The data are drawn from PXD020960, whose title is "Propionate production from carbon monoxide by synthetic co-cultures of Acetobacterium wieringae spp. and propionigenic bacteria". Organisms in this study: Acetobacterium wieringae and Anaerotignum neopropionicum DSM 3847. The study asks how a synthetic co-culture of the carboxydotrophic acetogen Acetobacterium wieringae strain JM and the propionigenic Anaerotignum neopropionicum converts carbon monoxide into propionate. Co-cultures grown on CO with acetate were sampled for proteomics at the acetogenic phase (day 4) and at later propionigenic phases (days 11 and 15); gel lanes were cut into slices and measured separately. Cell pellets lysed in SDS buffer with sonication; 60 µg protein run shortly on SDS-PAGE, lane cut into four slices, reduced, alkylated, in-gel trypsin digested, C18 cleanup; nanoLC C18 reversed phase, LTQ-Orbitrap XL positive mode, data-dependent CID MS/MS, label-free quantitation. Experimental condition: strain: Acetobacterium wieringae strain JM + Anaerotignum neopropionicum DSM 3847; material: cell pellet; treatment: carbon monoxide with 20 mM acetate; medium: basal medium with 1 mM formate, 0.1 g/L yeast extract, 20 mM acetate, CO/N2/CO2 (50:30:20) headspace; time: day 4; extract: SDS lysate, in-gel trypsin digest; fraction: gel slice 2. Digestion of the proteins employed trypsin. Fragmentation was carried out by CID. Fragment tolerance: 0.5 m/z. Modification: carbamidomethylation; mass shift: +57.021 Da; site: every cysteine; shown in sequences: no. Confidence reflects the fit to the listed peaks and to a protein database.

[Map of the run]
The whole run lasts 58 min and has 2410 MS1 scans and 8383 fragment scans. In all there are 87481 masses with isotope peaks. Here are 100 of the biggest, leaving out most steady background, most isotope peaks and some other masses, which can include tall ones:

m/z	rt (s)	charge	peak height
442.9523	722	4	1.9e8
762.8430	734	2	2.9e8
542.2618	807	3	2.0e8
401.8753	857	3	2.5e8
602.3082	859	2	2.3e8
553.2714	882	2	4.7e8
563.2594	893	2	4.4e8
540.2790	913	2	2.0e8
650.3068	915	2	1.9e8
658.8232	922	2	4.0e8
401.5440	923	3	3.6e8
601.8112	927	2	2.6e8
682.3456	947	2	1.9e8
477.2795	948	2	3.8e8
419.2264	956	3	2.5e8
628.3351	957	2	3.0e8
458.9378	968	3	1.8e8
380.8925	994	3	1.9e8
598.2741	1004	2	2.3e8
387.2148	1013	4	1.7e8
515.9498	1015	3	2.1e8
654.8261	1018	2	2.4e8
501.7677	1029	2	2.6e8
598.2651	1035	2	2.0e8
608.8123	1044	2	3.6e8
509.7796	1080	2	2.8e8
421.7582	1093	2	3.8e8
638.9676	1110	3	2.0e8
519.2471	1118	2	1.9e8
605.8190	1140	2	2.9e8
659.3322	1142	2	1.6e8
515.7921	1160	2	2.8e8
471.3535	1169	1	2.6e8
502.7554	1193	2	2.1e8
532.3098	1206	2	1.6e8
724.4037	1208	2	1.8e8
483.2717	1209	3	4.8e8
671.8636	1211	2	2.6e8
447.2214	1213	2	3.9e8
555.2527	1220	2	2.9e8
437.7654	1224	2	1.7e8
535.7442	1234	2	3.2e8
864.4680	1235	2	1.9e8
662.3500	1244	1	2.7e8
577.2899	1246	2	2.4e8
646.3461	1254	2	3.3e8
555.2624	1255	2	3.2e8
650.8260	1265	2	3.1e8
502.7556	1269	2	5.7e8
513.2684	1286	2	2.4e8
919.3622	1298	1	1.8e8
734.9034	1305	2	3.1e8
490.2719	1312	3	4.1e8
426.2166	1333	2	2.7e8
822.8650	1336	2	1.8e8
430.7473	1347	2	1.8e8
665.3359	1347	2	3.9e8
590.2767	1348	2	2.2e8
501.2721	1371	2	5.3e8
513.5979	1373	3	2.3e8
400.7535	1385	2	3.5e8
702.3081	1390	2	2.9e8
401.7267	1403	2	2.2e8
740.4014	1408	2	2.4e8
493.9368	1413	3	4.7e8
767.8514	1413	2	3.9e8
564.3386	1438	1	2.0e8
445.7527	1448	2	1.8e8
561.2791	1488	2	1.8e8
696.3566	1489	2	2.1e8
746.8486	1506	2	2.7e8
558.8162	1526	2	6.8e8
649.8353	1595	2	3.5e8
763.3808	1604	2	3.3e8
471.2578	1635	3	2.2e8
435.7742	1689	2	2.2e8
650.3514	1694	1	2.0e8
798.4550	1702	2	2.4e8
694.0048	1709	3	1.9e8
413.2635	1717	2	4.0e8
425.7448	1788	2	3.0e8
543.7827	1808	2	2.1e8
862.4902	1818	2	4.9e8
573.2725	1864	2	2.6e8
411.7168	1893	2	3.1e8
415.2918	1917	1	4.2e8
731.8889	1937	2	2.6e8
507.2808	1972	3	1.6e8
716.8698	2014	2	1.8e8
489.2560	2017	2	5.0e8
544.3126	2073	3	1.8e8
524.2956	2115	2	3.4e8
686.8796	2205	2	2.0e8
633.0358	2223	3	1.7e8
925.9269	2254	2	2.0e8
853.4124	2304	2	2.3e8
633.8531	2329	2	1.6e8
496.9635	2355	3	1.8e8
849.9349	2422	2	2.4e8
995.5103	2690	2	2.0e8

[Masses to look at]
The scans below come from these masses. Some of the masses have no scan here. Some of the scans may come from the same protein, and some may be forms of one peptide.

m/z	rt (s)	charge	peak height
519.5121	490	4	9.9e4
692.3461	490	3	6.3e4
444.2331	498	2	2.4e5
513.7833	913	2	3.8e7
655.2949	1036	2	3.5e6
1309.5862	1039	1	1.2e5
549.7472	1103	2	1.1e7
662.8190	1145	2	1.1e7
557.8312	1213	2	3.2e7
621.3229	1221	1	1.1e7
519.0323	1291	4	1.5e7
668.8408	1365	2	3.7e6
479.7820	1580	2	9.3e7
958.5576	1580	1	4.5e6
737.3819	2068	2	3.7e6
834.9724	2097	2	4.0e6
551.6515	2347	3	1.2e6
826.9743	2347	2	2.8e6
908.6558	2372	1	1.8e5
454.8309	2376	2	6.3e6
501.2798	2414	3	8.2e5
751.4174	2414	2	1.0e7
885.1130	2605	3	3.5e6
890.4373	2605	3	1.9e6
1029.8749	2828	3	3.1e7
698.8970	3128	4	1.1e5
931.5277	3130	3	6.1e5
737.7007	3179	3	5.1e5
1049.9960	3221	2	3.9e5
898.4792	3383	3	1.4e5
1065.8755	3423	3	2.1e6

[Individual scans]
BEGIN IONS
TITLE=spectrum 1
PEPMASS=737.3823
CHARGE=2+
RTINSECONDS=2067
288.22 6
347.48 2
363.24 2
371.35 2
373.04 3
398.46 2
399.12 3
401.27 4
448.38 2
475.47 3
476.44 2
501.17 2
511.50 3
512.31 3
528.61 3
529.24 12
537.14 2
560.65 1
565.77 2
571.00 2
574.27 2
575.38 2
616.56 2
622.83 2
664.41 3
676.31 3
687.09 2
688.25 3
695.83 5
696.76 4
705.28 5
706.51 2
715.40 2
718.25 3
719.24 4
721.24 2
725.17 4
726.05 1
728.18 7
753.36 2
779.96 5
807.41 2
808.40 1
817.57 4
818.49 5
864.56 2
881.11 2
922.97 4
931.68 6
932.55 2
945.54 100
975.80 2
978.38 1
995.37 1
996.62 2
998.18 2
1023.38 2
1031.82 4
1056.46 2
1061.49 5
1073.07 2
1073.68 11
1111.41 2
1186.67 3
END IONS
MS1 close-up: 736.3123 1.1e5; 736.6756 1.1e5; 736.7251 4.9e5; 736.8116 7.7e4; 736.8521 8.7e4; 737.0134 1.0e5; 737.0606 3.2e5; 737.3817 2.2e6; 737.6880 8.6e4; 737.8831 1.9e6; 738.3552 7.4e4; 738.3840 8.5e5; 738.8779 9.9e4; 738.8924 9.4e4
ID: AGIAESDSDVILQR, 0.60
Fragment matches: 501.17: a6, 529.24: b6 or y4, 945.54: y8

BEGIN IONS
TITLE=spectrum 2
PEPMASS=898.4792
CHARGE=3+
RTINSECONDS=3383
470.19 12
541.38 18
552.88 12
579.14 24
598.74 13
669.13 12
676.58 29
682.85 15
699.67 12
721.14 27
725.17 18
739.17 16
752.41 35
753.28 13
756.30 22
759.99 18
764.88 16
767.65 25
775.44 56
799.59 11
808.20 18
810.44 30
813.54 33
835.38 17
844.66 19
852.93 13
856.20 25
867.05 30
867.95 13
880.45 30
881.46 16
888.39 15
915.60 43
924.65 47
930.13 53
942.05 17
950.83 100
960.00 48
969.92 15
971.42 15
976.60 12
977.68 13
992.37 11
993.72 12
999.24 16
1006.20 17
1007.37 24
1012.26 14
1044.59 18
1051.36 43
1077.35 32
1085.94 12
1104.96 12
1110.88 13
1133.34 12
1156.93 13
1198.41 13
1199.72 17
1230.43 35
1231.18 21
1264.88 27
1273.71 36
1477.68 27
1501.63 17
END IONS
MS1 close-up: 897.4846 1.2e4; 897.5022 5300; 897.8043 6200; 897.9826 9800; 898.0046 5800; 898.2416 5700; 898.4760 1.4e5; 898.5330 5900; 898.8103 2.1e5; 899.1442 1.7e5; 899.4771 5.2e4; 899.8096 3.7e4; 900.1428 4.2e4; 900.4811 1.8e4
ID: M[Oxidation]LGSAVSIACPNFILNTIVAEELSK, 0.90
Fragment matches: 676.58: y6, 682.85: b13(2+), 739.17: y13(2+), 775.44: y7 or b8, 844.66: y15(2+), 852.93: b16(2+), 888.39: y8, 924.65: y16(2+), 960.00: y17(2+) or b18(2+), 1199.72: y11-17 or b12-18, 1230.43: b23(2+), 1273.71: y24(2+), 1477.68: b14

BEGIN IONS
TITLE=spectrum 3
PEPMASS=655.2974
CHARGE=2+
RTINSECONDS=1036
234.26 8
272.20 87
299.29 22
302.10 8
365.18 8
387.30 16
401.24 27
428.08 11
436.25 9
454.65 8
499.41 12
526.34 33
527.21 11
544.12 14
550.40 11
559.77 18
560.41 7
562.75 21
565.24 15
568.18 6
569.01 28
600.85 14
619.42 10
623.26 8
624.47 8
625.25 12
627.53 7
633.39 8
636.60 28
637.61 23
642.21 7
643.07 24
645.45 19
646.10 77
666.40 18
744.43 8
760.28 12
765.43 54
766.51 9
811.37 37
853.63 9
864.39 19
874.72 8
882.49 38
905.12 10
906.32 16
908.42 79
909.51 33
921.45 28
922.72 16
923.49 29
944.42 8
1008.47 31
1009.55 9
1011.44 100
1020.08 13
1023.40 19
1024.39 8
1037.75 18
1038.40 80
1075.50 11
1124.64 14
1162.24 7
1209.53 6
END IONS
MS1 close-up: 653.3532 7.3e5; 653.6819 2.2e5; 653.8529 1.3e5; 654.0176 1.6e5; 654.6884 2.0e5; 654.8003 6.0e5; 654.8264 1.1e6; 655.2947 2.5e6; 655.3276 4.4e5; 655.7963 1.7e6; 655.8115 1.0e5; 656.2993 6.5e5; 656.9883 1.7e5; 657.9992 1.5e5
ID: NAIEACTYDPR, 0.99
Fragment matches: 272.20: y2, 299.29: b3, 387.30: y3, 428.08: b4, 499.41: b5, 550.40: y4, 562.75: y9(2+), 633.39: y5-18, 642.21: b6-17, 646.10: precursor-18(2+), 760.28: b7, 811.37: y6, 864.39: y7-18, 882.49: y7, 906.32: b8-17, 923.49: b8, 1011.44: y8, 1038.40: b9, 1124.64: y9

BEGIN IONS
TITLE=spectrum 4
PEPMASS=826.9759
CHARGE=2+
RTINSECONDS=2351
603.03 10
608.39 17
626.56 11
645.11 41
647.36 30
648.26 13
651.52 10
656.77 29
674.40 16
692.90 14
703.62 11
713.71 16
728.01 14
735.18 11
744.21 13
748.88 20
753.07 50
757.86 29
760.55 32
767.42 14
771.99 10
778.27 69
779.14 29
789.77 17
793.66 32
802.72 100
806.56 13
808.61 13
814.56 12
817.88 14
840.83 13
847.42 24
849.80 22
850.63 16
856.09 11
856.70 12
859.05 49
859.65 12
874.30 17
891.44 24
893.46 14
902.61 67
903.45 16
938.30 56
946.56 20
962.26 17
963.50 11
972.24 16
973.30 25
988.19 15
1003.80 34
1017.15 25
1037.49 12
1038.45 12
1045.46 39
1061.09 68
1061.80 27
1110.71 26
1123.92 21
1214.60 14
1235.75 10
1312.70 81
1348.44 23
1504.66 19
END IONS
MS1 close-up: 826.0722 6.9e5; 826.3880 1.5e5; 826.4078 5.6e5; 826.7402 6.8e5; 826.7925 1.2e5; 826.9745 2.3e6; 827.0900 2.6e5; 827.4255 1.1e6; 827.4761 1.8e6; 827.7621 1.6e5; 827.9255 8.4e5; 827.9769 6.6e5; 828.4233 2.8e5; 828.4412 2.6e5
ID: LNIPAVVVSGGPMLTGK, 0.99
Fragment matches: 608.39: b6, 760.55: y8, 806.56: b8, 817.88: precursor-18(2+), 847.42: y9, 893.46: b9, 946.56: y10, 1045.46: y11, 1235.75: b13, 1312.70: y14

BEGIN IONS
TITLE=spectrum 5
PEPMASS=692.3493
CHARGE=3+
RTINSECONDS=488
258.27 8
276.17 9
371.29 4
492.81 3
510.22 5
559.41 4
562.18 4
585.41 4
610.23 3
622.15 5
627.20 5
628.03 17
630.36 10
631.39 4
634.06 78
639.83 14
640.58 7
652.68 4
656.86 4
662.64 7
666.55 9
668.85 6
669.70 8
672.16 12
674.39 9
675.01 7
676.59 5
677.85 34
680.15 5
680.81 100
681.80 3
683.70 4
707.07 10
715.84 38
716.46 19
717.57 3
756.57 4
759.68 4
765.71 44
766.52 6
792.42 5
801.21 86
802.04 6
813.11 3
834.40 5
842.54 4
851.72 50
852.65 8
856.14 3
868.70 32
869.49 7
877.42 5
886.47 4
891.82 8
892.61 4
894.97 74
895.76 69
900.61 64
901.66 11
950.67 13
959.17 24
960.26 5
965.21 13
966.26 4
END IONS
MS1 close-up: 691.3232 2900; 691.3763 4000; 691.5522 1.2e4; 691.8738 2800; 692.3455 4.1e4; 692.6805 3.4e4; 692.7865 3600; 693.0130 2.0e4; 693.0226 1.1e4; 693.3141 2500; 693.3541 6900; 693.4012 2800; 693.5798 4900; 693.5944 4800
ID: ASQSTAVANQTKEEPKEEK, 0.99
Fragment matches: 276.17: y2, 559.41: y9(2+), 630.36: y5, 631.39: y5 M+1, 639.83: y17(3+), 680.81: y11(2+), 707.07: y12-18(2+), 715.84: y12(2+), 716.46: b8, 717.57: b8 M+1, 765.71: y13(2+), 801.21: y14(2+), 851.72: y15(2+), 894.97: y16(2+), 900.61: b17(2+), 959.17: y17(2+), 965.21: b18(2+)

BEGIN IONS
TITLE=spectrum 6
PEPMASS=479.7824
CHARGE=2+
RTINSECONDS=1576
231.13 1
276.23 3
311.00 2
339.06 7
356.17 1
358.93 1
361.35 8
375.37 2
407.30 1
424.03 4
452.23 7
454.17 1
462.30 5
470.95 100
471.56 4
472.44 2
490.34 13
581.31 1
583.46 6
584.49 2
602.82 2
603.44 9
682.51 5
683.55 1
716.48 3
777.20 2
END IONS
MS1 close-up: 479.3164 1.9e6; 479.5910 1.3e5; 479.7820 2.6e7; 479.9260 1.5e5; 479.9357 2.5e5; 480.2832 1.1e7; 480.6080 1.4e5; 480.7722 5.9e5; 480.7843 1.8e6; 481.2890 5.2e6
ID: QNLLETIK, 0.99
Fragment matches: 361.35: y3, 452.23: b4-17, 470.95: precursor-18(2+), 490.34: y4, 603.44: y5, 682.51: b6-17, 683.55: b6-17 M+1, 716.48: y6

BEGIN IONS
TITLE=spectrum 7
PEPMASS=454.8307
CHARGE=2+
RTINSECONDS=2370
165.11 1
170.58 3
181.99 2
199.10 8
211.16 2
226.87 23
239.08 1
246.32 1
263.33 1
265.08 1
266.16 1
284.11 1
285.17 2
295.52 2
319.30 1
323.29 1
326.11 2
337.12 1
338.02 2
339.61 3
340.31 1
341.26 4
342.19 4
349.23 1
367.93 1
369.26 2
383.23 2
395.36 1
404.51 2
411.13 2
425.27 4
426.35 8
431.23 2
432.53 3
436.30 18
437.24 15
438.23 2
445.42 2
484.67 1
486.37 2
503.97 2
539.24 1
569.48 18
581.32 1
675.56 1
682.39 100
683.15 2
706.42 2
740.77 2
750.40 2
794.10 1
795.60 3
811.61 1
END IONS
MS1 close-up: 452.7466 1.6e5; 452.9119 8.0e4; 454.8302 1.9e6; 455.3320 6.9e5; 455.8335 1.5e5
ID: LLILPIVK, 0.95
Fragment matches: 199.10: a2, 226.87: b2, 341.26: y3-18, 425.27: a4, 436.30: b4-17, 569.48: y5, 682.39: y6, 795.60: y7

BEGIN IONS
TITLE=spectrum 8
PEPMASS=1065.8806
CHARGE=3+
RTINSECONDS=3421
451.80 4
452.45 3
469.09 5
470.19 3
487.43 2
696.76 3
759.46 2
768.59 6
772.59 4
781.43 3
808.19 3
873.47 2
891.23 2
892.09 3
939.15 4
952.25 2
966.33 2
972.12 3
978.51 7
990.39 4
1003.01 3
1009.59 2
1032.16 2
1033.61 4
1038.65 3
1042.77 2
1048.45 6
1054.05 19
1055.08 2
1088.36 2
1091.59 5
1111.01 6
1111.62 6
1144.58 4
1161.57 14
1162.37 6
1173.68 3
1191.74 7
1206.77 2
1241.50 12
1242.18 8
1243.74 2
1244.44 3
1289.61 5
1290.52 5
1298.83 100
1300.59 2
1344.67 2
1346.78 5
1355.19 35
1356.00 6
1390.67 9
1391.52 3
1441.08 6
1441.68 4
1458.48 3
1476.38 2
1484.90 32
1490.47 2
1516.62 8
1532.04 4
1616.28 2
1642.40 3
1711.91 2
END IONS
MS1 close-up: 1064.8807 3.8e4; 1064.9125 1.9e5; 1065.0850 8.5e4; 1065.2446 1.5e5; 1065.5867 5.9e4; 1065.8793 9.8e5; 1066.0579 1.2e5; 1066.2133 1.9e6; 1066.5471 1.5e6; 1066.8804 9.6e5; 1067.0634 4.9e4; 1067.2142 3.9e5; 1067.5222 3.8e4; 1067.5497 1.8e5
ID: QVSTAINCTSEEGLAVELSDLSAAFVDKIK, 0.99
Fragment matches: 781.43: b15(2+), 873.47: y8-18, 978.51: y9, 1003.01: y19(2+), 1091.59: y10, 1111.01: y21(2+), 1161.57: y22(2+), 1206.77: y11, 1241.50: y23(2+), 1298.83: y24(2+), 1355.19: y25(2+), 1390.67: y26(2+), 1484.90: y28(2+), 1516.62: b29-18(2+) or b29-17(2+)

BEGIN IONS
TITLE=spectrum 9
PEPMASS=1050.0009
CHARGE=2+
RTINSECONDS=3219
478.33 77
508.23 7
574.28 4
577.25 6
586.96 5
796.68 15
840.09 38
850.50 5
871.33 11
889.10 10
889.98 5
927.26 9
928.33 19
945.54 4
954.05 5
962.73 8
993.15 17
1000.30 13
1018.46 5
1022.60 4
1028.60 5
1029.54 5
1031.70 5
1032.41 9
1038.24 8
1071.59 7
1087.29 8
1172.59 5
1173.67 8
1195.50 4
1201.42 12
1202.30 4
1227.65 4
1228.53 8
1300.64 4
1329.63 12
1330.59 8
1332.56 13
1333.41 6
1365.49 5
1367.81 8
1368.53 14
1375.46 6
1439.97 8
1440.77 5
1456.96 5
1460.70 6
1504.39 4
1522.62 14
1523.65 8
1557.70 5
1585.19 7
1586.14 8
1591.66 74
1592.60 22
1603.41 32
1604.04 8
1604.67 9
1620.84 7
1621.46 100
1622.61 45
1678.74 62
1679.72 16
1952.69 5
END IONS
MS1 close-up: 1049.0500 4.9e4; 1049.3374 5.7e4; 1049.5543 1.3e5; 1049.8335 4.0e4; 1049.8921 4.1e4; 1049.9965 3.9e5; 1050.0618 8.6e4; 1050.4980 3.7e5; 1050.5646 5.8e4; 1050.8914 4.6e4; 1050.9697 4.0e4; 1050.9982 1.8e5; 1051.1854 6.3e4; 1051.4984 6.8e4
ID: SSFVSPEM[Oxidation]FAEFFVPAYK, 0.99
Fragment matches: 478.33: y4, 508.23: b5, 796.68: y13(2+), 840.09: y14(2+), 871.33: y7, 954.05: y16-18(2+), 1000.30: y8, 1028.60: b9, 1071.59: y9, 1201.42: y10-17, 1202.30: y10-17 M+1, 1228.53: b11, 1365.49: y11, 1375.46: b12, 1504.39: b13-18, 1522.62: b13, 1523.65: b13 M+1, 1591.66: y13, 1592.60: y13 M+1, 1621.46: b14, 1622.61: b14 M+1, 1678.74: y14, 1679.72: y14 M+1, 1952.69: b17

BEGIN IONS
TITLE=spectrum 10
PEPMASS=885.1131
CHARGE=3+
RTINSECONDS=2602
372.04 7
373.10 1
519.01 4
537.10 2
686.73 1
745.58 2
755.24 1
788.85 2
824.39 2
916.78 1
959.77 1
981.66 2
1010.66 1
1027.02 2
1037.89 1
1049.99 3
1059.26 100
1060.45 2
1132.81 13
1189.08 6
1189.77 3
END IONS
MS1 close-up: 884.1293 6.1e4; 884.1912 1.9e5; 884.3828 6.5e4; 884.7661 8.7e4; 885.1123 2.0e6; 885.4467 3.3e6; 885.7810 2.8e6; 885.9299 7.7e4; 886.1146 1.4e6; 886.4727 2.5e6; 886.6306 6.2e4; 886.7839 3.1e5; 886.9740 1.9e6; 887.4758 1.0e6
ID: EM[Oxidation]LFPTSAIAGM[Oxidation]GLDKDVALITDGR, 0.90
Fragment matches: 745.58: y7, 788.85: y15(2+), 824.39: y16(2+), 1059.26: y21(2+), 1132.81: y22(2+), 1189.08: y23(2+)

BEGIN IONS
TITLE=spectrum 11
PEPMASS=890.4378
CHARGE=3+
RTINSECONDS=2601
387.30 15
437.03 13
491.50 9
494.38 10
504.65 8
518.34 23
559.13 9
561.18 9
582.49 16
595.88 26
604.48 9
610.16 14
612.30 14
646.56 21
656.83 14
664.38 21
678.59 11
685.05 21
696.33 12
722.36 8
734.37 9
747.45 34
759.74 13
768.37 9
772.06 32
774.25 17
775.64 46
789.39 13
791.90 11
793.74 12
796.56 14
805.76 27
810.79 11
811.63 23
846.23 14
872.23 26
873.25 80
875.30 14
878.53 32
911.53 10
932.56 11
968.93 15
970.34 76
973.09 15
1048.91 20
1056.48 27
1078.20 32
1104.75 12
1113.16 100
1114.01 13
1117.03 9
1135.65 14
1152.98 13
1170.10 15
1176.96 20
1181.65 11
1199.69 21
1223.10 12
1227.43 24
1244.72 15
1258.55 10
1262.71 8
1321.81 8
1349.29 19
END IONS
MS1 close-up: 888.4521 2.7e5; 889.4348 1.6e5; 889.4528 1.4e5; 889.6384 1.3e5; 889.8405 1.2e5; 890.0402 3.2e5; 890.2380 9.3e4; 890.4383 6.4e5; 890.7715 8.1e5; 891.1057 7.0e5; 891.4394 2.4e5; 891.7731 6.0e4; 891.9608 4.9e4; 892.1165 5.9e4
ID: DTDLNTAFEAVGAFNAGKIDETELK, 0.65
Fragment matches: 559.13: b5, 734.37: y6, 796.56: y15(2+), 878.53: b8, 968.93: b19(2+), 970.34: y18(2+), 1056.48: y20(2+), 1078.20: b10, 1113.16: y21(2+), 1199.69: y11-18, 1227.43: y23(2+)

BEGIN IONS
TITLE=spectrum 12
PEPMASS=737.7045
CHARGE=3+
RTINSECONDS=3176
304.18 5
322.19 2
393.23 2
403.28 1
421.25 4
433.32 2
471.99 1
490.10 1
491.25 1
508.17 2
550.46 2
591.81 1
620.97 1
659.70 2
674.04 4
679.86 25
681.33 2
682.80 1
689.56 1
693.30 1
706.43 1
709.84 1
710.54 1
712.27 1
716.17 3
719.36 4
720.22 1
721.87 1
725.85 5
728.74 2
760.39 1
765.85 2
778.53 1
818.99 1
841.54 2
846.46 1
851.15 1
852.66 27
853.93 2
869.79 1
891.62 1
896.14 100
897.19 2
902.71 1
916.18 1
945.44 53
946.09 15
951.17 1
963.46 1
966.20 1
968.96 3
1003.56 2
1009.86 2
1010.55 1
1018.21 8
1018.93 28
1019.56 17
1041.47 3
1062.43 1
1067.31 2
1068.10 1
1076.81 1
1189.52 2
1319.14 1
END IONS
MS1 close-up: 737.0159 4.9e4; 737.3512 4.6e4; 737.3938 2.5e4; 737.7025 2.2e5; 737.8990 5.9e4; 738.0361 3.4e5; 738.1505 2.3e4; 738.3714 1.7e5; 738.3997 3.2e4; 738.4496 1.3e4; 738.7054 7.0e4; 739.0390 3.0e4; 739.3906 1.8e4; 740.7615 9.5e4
ID: SSFVSPEMFAEFFVPAYKK, 0.90
Fragment matches: 304.18: b3-18, 322.19: b3, 393.23: a4, 421.25: b4, 679.86: y17(3+), 852.66: y7 or y14(2+), 896.14: y15(2+), 945.44: y16(2+), 968.96: b17(2+), 1018.93: y17(2+)

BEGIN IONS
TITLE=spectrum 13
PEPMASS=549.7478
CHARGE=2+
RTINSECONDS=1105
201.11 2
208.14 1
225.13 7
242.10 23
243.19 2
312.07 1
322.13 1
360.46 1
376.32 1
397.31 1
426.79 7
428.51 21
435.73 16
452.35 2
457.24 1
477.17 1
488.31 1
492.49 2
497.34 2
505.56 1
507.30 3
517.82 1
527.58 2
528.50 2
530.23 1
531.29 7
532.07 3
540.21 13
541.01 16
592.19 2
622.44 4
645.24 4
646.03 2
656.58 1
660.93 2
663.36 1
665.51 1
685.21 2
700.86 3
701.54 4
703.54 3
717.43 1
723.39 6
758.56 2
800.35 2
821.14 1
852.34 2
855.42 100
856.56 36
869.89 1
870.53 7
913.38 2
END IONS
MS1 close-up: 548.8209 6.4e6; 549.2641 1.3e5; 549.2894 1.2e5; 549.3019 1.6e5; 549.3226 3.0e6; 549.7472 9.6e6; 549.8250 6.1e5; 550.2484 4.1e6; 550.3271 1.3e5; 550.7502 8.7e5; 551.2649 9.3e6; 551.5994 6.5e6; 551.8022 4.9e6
ID: DIM[Oxidation]TDANFR, 0.99
Fragment matches: 435.73: y7(2+), 492.49: y8(2+), 507.30: y4, 541.01: precursor-18(2+), 622.44: y5, 645.24: b6-18, 723.39: y6, 870.53: y7

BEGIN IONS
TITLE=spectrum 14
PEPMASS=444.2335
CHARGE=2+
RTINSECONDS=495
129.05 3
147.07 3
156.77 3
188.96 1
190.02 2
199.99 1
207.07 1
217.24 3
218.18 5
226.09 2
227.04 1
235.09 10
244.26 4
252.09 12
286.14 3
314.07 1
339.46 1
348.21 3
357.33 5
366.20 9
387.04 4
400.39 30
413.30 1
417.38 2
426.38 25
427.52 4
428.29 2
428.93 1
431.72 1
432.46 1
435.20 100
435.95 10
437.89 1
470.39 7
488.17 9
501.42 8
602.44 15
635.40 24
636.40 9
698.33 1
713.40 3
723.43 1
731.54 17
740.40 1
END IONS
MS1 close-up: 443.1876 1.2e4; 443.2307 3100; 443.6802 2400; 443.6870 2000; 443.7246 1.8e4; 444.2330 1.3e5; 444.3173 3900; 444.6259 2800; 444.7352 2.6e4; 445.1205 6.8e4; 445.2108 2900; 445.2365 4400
ID: GVETTPQR, 0.99
Fragment matches: 129.05: a2, 366.20: y6(2+), 400.39: y3, 435.20: precursor-18(2+), 470.39: b5-18, 488.17: b5, 501.42: y4, 602.44: y5, 731.54: y6

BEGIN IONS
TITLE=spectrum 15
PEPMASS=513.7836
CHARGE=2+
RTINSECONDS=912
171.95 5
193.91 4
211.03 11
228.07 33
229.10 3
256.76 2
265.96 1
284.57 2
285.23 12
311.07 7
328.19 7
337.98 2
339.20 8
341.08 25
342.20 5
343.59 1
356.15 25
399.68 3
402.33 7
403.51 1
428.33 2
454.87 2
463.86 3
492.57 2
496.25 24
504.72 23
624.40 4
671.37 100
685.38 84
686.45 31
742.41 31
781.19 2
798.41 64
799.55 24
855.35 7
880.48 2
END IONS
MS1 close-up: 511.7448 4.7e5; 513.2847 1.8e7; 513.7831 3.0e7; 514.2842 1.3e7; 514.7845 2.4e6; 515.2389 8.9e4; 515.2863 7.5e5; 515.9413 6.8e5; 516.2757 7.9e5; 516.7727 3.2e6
ID: GNIAPDGGVVK, 0.50; GNLAPDGGVVK, 0.50
Fragment matches for the first candidate: 171.95: b2, 228.07: y2-18, 285.23: b3, 337.98: b4-18, 339.20: b4-17, 356.15: b4, 402.33: y4, 403.51: y4 M+1, 428.33: y9(2+), 504.72: precursor-18(2+), 671.37: y7, 742.41: y8, 781.19: b9, 855.35: y9, 880.48: b10

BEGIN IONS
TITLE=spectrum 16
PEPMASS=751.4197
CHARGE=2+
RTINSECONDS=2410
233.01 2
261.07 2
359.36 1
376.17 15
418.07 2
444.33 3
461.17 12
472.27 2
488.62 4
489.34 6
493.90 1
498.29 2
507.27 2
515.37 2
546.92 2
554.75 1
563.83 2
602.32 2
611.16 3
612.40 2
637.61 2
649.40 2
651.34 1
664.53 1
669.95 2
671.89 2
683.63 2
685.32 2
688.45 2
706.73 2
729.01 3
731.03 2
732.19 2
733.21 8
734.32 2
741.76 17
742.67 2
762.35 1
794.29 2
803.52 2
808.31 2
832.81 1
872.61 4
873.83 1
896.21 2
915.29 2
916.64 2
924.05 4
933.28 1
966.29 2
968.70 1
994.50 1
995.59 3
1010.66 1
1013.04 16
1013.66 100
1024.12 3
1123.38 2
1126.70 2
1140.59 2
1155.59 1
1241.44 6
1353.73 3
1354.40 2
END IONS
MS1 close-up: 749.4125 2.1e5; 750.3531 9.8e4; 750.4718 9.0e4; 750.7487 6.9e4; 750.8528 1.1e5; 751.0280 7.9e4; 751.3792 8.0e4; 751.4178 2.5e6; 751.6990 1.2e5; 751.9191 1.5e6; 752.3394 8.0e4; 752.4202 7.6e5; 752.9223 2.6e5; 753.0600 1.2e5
ID: LFDIPLDQAAGTLK, 0.99
Fragment matches: 376.17: b3, 461.17: a4, 563.83: y11(2+), 803.52: y8, 1013.66: y10, 1126.70: y11

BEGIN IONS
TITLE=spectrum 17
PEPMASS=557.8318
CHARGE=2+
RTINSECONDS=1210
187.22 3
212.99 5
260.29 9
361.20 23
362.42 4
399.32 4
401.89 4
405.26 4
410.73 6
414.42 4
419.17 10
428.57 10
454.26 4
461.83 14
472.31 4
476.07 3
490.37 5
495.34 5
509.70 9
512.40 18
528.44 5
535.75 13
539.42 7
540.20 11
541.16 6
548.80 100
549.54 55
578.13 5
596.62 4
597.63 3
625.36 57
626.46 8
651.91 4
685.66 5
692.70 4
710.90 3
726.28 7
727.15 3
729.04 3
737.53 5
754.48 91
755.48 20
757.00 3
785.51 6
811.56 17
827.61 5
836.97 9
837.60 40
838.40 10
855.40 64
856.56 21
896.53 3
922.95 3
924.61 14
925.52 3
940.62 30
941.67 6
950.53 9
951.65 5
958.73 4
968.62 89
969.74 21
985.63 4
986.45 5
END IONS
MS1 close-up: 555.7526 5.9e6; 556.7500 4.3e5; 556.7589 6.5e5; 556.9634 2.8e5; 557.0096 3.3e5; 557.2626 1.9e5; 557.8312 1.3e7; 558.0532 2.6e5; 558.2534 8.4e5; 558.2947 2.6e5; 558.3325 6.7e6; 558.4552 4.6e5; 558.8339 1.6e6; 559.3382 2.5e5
ID: RQNLLETIK, 0.99
Fragment matches: 260.29: y2, 361.20: y3, 399.32: b3, 428.57: b7(2+), 472.31: y4-18, 490.37: y4, 495.34: b4-17, 512.40: b4, 548.80: precursor-18(2+), 625.36: b5, 626.46: b5 M+1, 737.53: b6-17, 754.48: b6, 755.48: b6 M+1, 837.60: b7-18, 855.40: b7, 856.56: b7 M+1, 940.62: y8-18 or a8, 950.53: b8-18, 958.73: y8, 968.62: b8, 969.74: b8 M+1

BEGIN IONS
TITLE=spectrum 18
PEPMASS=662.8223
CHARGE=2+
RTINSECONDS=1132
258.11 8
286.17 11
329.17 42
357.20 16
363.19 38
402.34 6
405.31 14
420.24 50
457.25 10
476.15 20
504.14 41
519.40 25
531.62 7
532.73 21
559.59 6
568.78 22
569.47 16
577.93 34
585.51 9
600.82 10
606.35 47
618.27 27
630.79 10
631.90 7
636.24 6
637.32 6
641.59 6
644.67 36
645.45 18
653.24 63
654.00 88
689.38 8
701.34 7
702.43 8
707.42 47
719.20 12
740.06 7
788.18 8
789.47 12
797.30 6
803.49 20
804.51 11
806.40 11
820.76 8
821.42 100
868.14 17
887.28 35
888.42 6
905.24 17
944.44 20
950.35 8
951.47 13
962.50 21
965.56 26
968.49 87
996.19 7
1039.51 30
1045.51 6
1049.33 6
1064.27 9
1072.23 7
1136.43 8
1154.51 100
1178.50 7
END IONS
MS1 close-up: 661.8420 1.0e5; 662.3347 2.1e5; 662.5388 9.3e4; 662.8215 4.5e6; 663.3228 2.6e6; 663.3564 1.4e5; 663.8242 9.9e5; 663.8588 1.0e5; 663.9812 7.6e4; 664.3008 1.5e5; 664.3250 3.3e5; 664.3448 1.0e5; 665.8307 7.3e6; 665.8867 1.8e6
ID: AVDAFNTSVGSEK, 0.99
Fragment matches: 258.11: a3 or y2-18, 286.17: b3, 329.17: a4, 357.20: b4, 363.19: y3, 420.24: y4, 504.14: b5, 519.40: y5, 568.78: y11-18(2+), 577.93: y11(2+), 606.35: y6, 618.27: b6, 654.00: precursor-18(2+), 689.38: y7-18, 701.34: b7-18, 702.43: b7-17, 707.42: y7, 803.49: y8-18, 804.51: y8-18 M+1, 806.40: b8, 821.42: y8, 944.44: b10-18, 951.47: y9-17, 962.50: b10, 968.49: y9, 1039.51: y10, 1136.43: y11-18, 1154.51: y11, 1178.50: b12

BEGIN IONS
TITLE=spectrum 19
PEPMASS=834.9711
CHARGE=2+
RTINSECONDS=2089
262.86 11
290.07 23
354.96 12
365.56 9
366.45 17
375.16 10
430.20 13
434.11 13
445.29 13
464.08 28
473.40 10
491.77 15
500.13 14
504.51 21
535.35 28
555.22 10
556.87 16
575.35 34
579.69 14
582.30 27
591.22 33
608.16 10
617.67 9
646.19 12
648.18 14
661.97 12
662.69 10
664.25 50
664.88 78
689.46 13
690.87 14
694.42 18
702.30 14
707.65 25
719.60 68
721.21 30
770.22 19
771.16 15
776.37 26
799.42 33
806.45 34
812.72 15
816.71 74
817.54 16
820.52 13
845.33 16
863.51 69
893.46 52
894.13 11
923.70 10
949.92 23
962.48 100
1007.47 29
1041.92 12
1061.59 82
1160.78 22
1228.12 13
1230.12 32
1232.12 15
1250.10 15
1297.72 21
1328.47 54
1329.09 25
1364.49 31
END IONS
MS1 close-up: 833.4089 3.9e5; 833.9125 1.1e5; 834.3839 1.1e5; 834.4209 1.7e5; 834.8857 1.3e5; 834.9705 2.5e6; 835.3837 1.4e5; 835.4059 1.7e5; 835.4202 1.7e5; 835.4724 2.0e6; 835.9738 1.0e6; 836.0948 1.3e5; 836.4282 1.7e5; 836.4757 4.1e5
Compared with scan 4, this peptide measures about 15.99 Da heavier. Shared peaks include scan 4's b6, b8 and b9. Shifted by that mass: that scan's y8 to 776.37, y9 to 863.51, y10 to 962.48, y11 to 1061.59, y14 to 1328.47.
ID: LNIPAVVVSGGPM[Oxidation]LTGK, 0.99
Fragment matches: 591.22: b6-17, 608.16: b6, 664.88: y14(2+), 689.46: b7-18, 702.30: y7-17, 707.65: b7, 719.60: y7, 721.21: y15(2+), 776.37: y8, 806.45: b8, 845.33: y9-18, 863.51: y9, 893.46: b9, 962.48: y10, 1007.47: b11, 1061.59: y11, 1160.78: y12, 1328.47: y14

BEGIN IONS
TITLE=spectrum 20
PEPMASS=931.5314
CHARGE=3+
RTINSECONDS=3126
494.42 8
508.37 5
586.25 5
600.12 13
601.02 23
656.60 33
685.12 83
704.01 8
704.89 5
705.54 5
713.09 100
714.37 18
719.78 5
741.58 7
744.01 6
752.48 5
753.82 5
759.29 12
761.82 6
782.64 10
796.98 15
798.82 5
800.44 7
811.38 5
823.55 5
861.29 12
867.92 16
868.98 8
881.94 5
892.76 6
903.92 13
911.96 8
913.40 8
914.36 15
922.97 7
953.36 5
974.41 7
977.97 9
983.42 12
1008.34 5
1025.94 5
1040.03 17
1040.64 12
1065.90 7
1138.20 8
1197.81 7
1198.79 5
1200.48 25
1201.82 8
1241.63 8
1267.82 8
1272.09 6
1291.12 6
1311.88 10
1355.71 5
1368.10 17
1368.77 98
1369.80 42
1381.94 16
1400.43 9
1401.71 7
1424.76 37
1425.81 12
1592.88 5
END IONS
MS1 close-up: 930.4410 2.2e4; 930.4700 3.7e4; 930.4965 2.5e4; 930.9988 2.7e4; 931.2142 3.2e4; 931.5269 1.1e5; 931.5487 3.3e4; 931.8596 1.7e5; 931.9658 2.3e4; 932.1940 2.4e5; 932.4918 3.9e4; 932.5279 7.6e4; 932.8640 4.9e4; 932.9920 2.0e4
ID: LIARPDIISFAGGLPAPELFPVEELK, 0.90
Fragment matches: 601.02: y10(2+), 656.60: b13(2+), 685.12: y12(2+), 704.01: b14-18(2+), 713.09: b14(2+), 714.37: y6, 741.58: y13(2+), 752.48: b15-18(2+), 796.98: b16(2+), 861.29: y7, 974.41: y8, 1040.03: b20(2+), 1138.20: b22(2+), 1197.81: b11, 1198.79: b11 M+1, 1200.48: y10, 1311.88: b13, 1368.77: y12, 1369.80: y12 M+1, 1424.76: b14, 1425.81: b14 M+1, 1592.88: b16

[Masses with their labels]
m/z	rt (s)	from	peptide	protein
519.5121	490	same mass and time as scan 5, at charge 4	ASQSTAVANQTKEEPKEEK	metG
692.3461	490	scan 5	ASQSTAVANQTKEEPKEEK	metG
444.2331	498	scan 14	GVETTPQR	ilvD
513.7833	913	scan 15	GNIAPDGGVVK (I or L uncertain)	ilvD
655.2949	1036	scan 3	NAIEACTYDPR	amrA
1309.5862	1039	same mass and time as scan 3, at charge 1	NAIEACTYDPR	amrA
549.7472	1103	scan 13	DIM[Oxidation]TDANFR	ilvD
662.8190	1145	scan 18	AVDAFNTSVGSEK	Extracellular solute-binding protein (A0A5D0WHG0)
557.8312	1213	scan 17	RQNLLETIK	Uroporphyrinogen decarboxylase (A0A5D0WQN5)
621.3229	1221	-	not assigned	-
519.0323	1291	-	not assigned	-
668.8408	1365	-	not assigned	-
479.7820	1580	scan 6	QNLLETIK	Uroporphyrinogen decarboxylase (A0A5D0WQN5)
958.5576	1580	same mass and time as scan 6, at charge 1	QNLLETIK	Uroporphyrinogen decarboxylase (A0A5D0WQN5)
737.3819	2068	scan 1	AGIAESDSDVILQR (uncertain)	amrA, if the peptide is right
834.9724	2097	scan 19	LNIPAVVVSGGPM[Oxidation]LTGK	ilvD
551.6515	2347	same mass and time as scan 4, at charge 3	LNIPAVVVSGGPMLTGK	ilvD
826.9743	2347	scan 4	LNIPAVVVSGGPMLTGK	ilvD
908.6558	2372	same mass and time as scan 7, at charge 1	LLILPIVK	Extracellular solute-binding protein (A0A5D0WHG0)
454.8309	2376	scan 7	LLILPIVK	Extracellular solute-binding protein (A0A5D0WHG0)
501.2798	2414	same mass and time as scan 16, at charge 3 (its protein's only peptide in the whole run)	LFDIPLDQAAGTLK	2-oxoacid:acceptor oxidoreductase subunit alpha (A0ABY6HD09) (rests on one peptide)
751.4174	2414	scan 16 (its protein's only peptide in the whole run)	LFDIPLDQAAGTLK	2-oxoacid:acceptor oxidoreductase subunit alpha (A0ABY6HD09) (rests on one peptide)
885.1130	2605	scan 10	EM[Oxidation]LFPTSAIAGM[Oxidation]GLDKDVALITDGR	ilvD
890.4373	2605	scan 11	DTDLNTAFEAVGAFNAGKIDETELK (uncertain)	ilvD, if the peptide is right
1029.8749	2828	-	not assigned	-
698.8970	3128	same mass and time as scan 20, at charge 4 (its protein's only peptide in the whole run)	LIARPDIISFAGGLPAPELFPVEELK	2-aminoadipate transaminase (A0A136WIH9) (rests on one peptide)
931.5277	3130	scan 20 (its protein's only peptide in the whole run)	LIARPDIISFAGGLPAPELFPVEELK	2-aminoadipate transaminase (A0A136WIH9) (rests on one peptide)
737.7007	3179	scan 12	SSFVSPEMFAEFFVPAYKK	Uroporphyrinogen decarboxylase (A0A5D0WQN5)
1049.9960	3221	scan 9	SSFVSPEM[Oxidation]FAEFFVPAYK	Uroporphyrinogen decarboxylase (A0A5D0WQN5)
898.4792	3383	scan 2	M[Oxidation]LGSAVSIACPNFILNTIVAEELSK	Glutamine synthetase (A0A136WDX0)
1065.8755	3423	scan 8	QVSTAINCTSEEGLAVELSDLSAAFVDKIK	Glutamine synthetase (A0A136WDX0)

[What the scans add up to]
- Scans 2 and 8: 2 peptides of Glutamine synthetase (glnA_1, A0A136WDX0, Anaerotignum neopropionicum). These scans cover residues 451-475 and 607-636 of its 698 residues.
- Scans 4, 10, 13, 14, 15 and 19: 5 peptides of Dihydroxy-acid dehydratase (ilvD, A0A5D0WGX6). These scans cover residues 9-16, 133-149, 248-256, 379-389 and 443-467 of its 554 residues. Scan 11 may belong here too.
- Scans 6, 9, 12 and 17: 4 peptides of Uroporphyrinogen decarboxylase (FXB42_06255, A0A5D0WQN5). These scans cover residues 5-13 and 182-200 of its 325 residues.
- Scans 7 and 18: 2 peptides of Extracellular solute-binding protein (FXB42_15660, A0A5D0WHG0). These scans cover residues 54-66 and 148-155 of its 486 residues.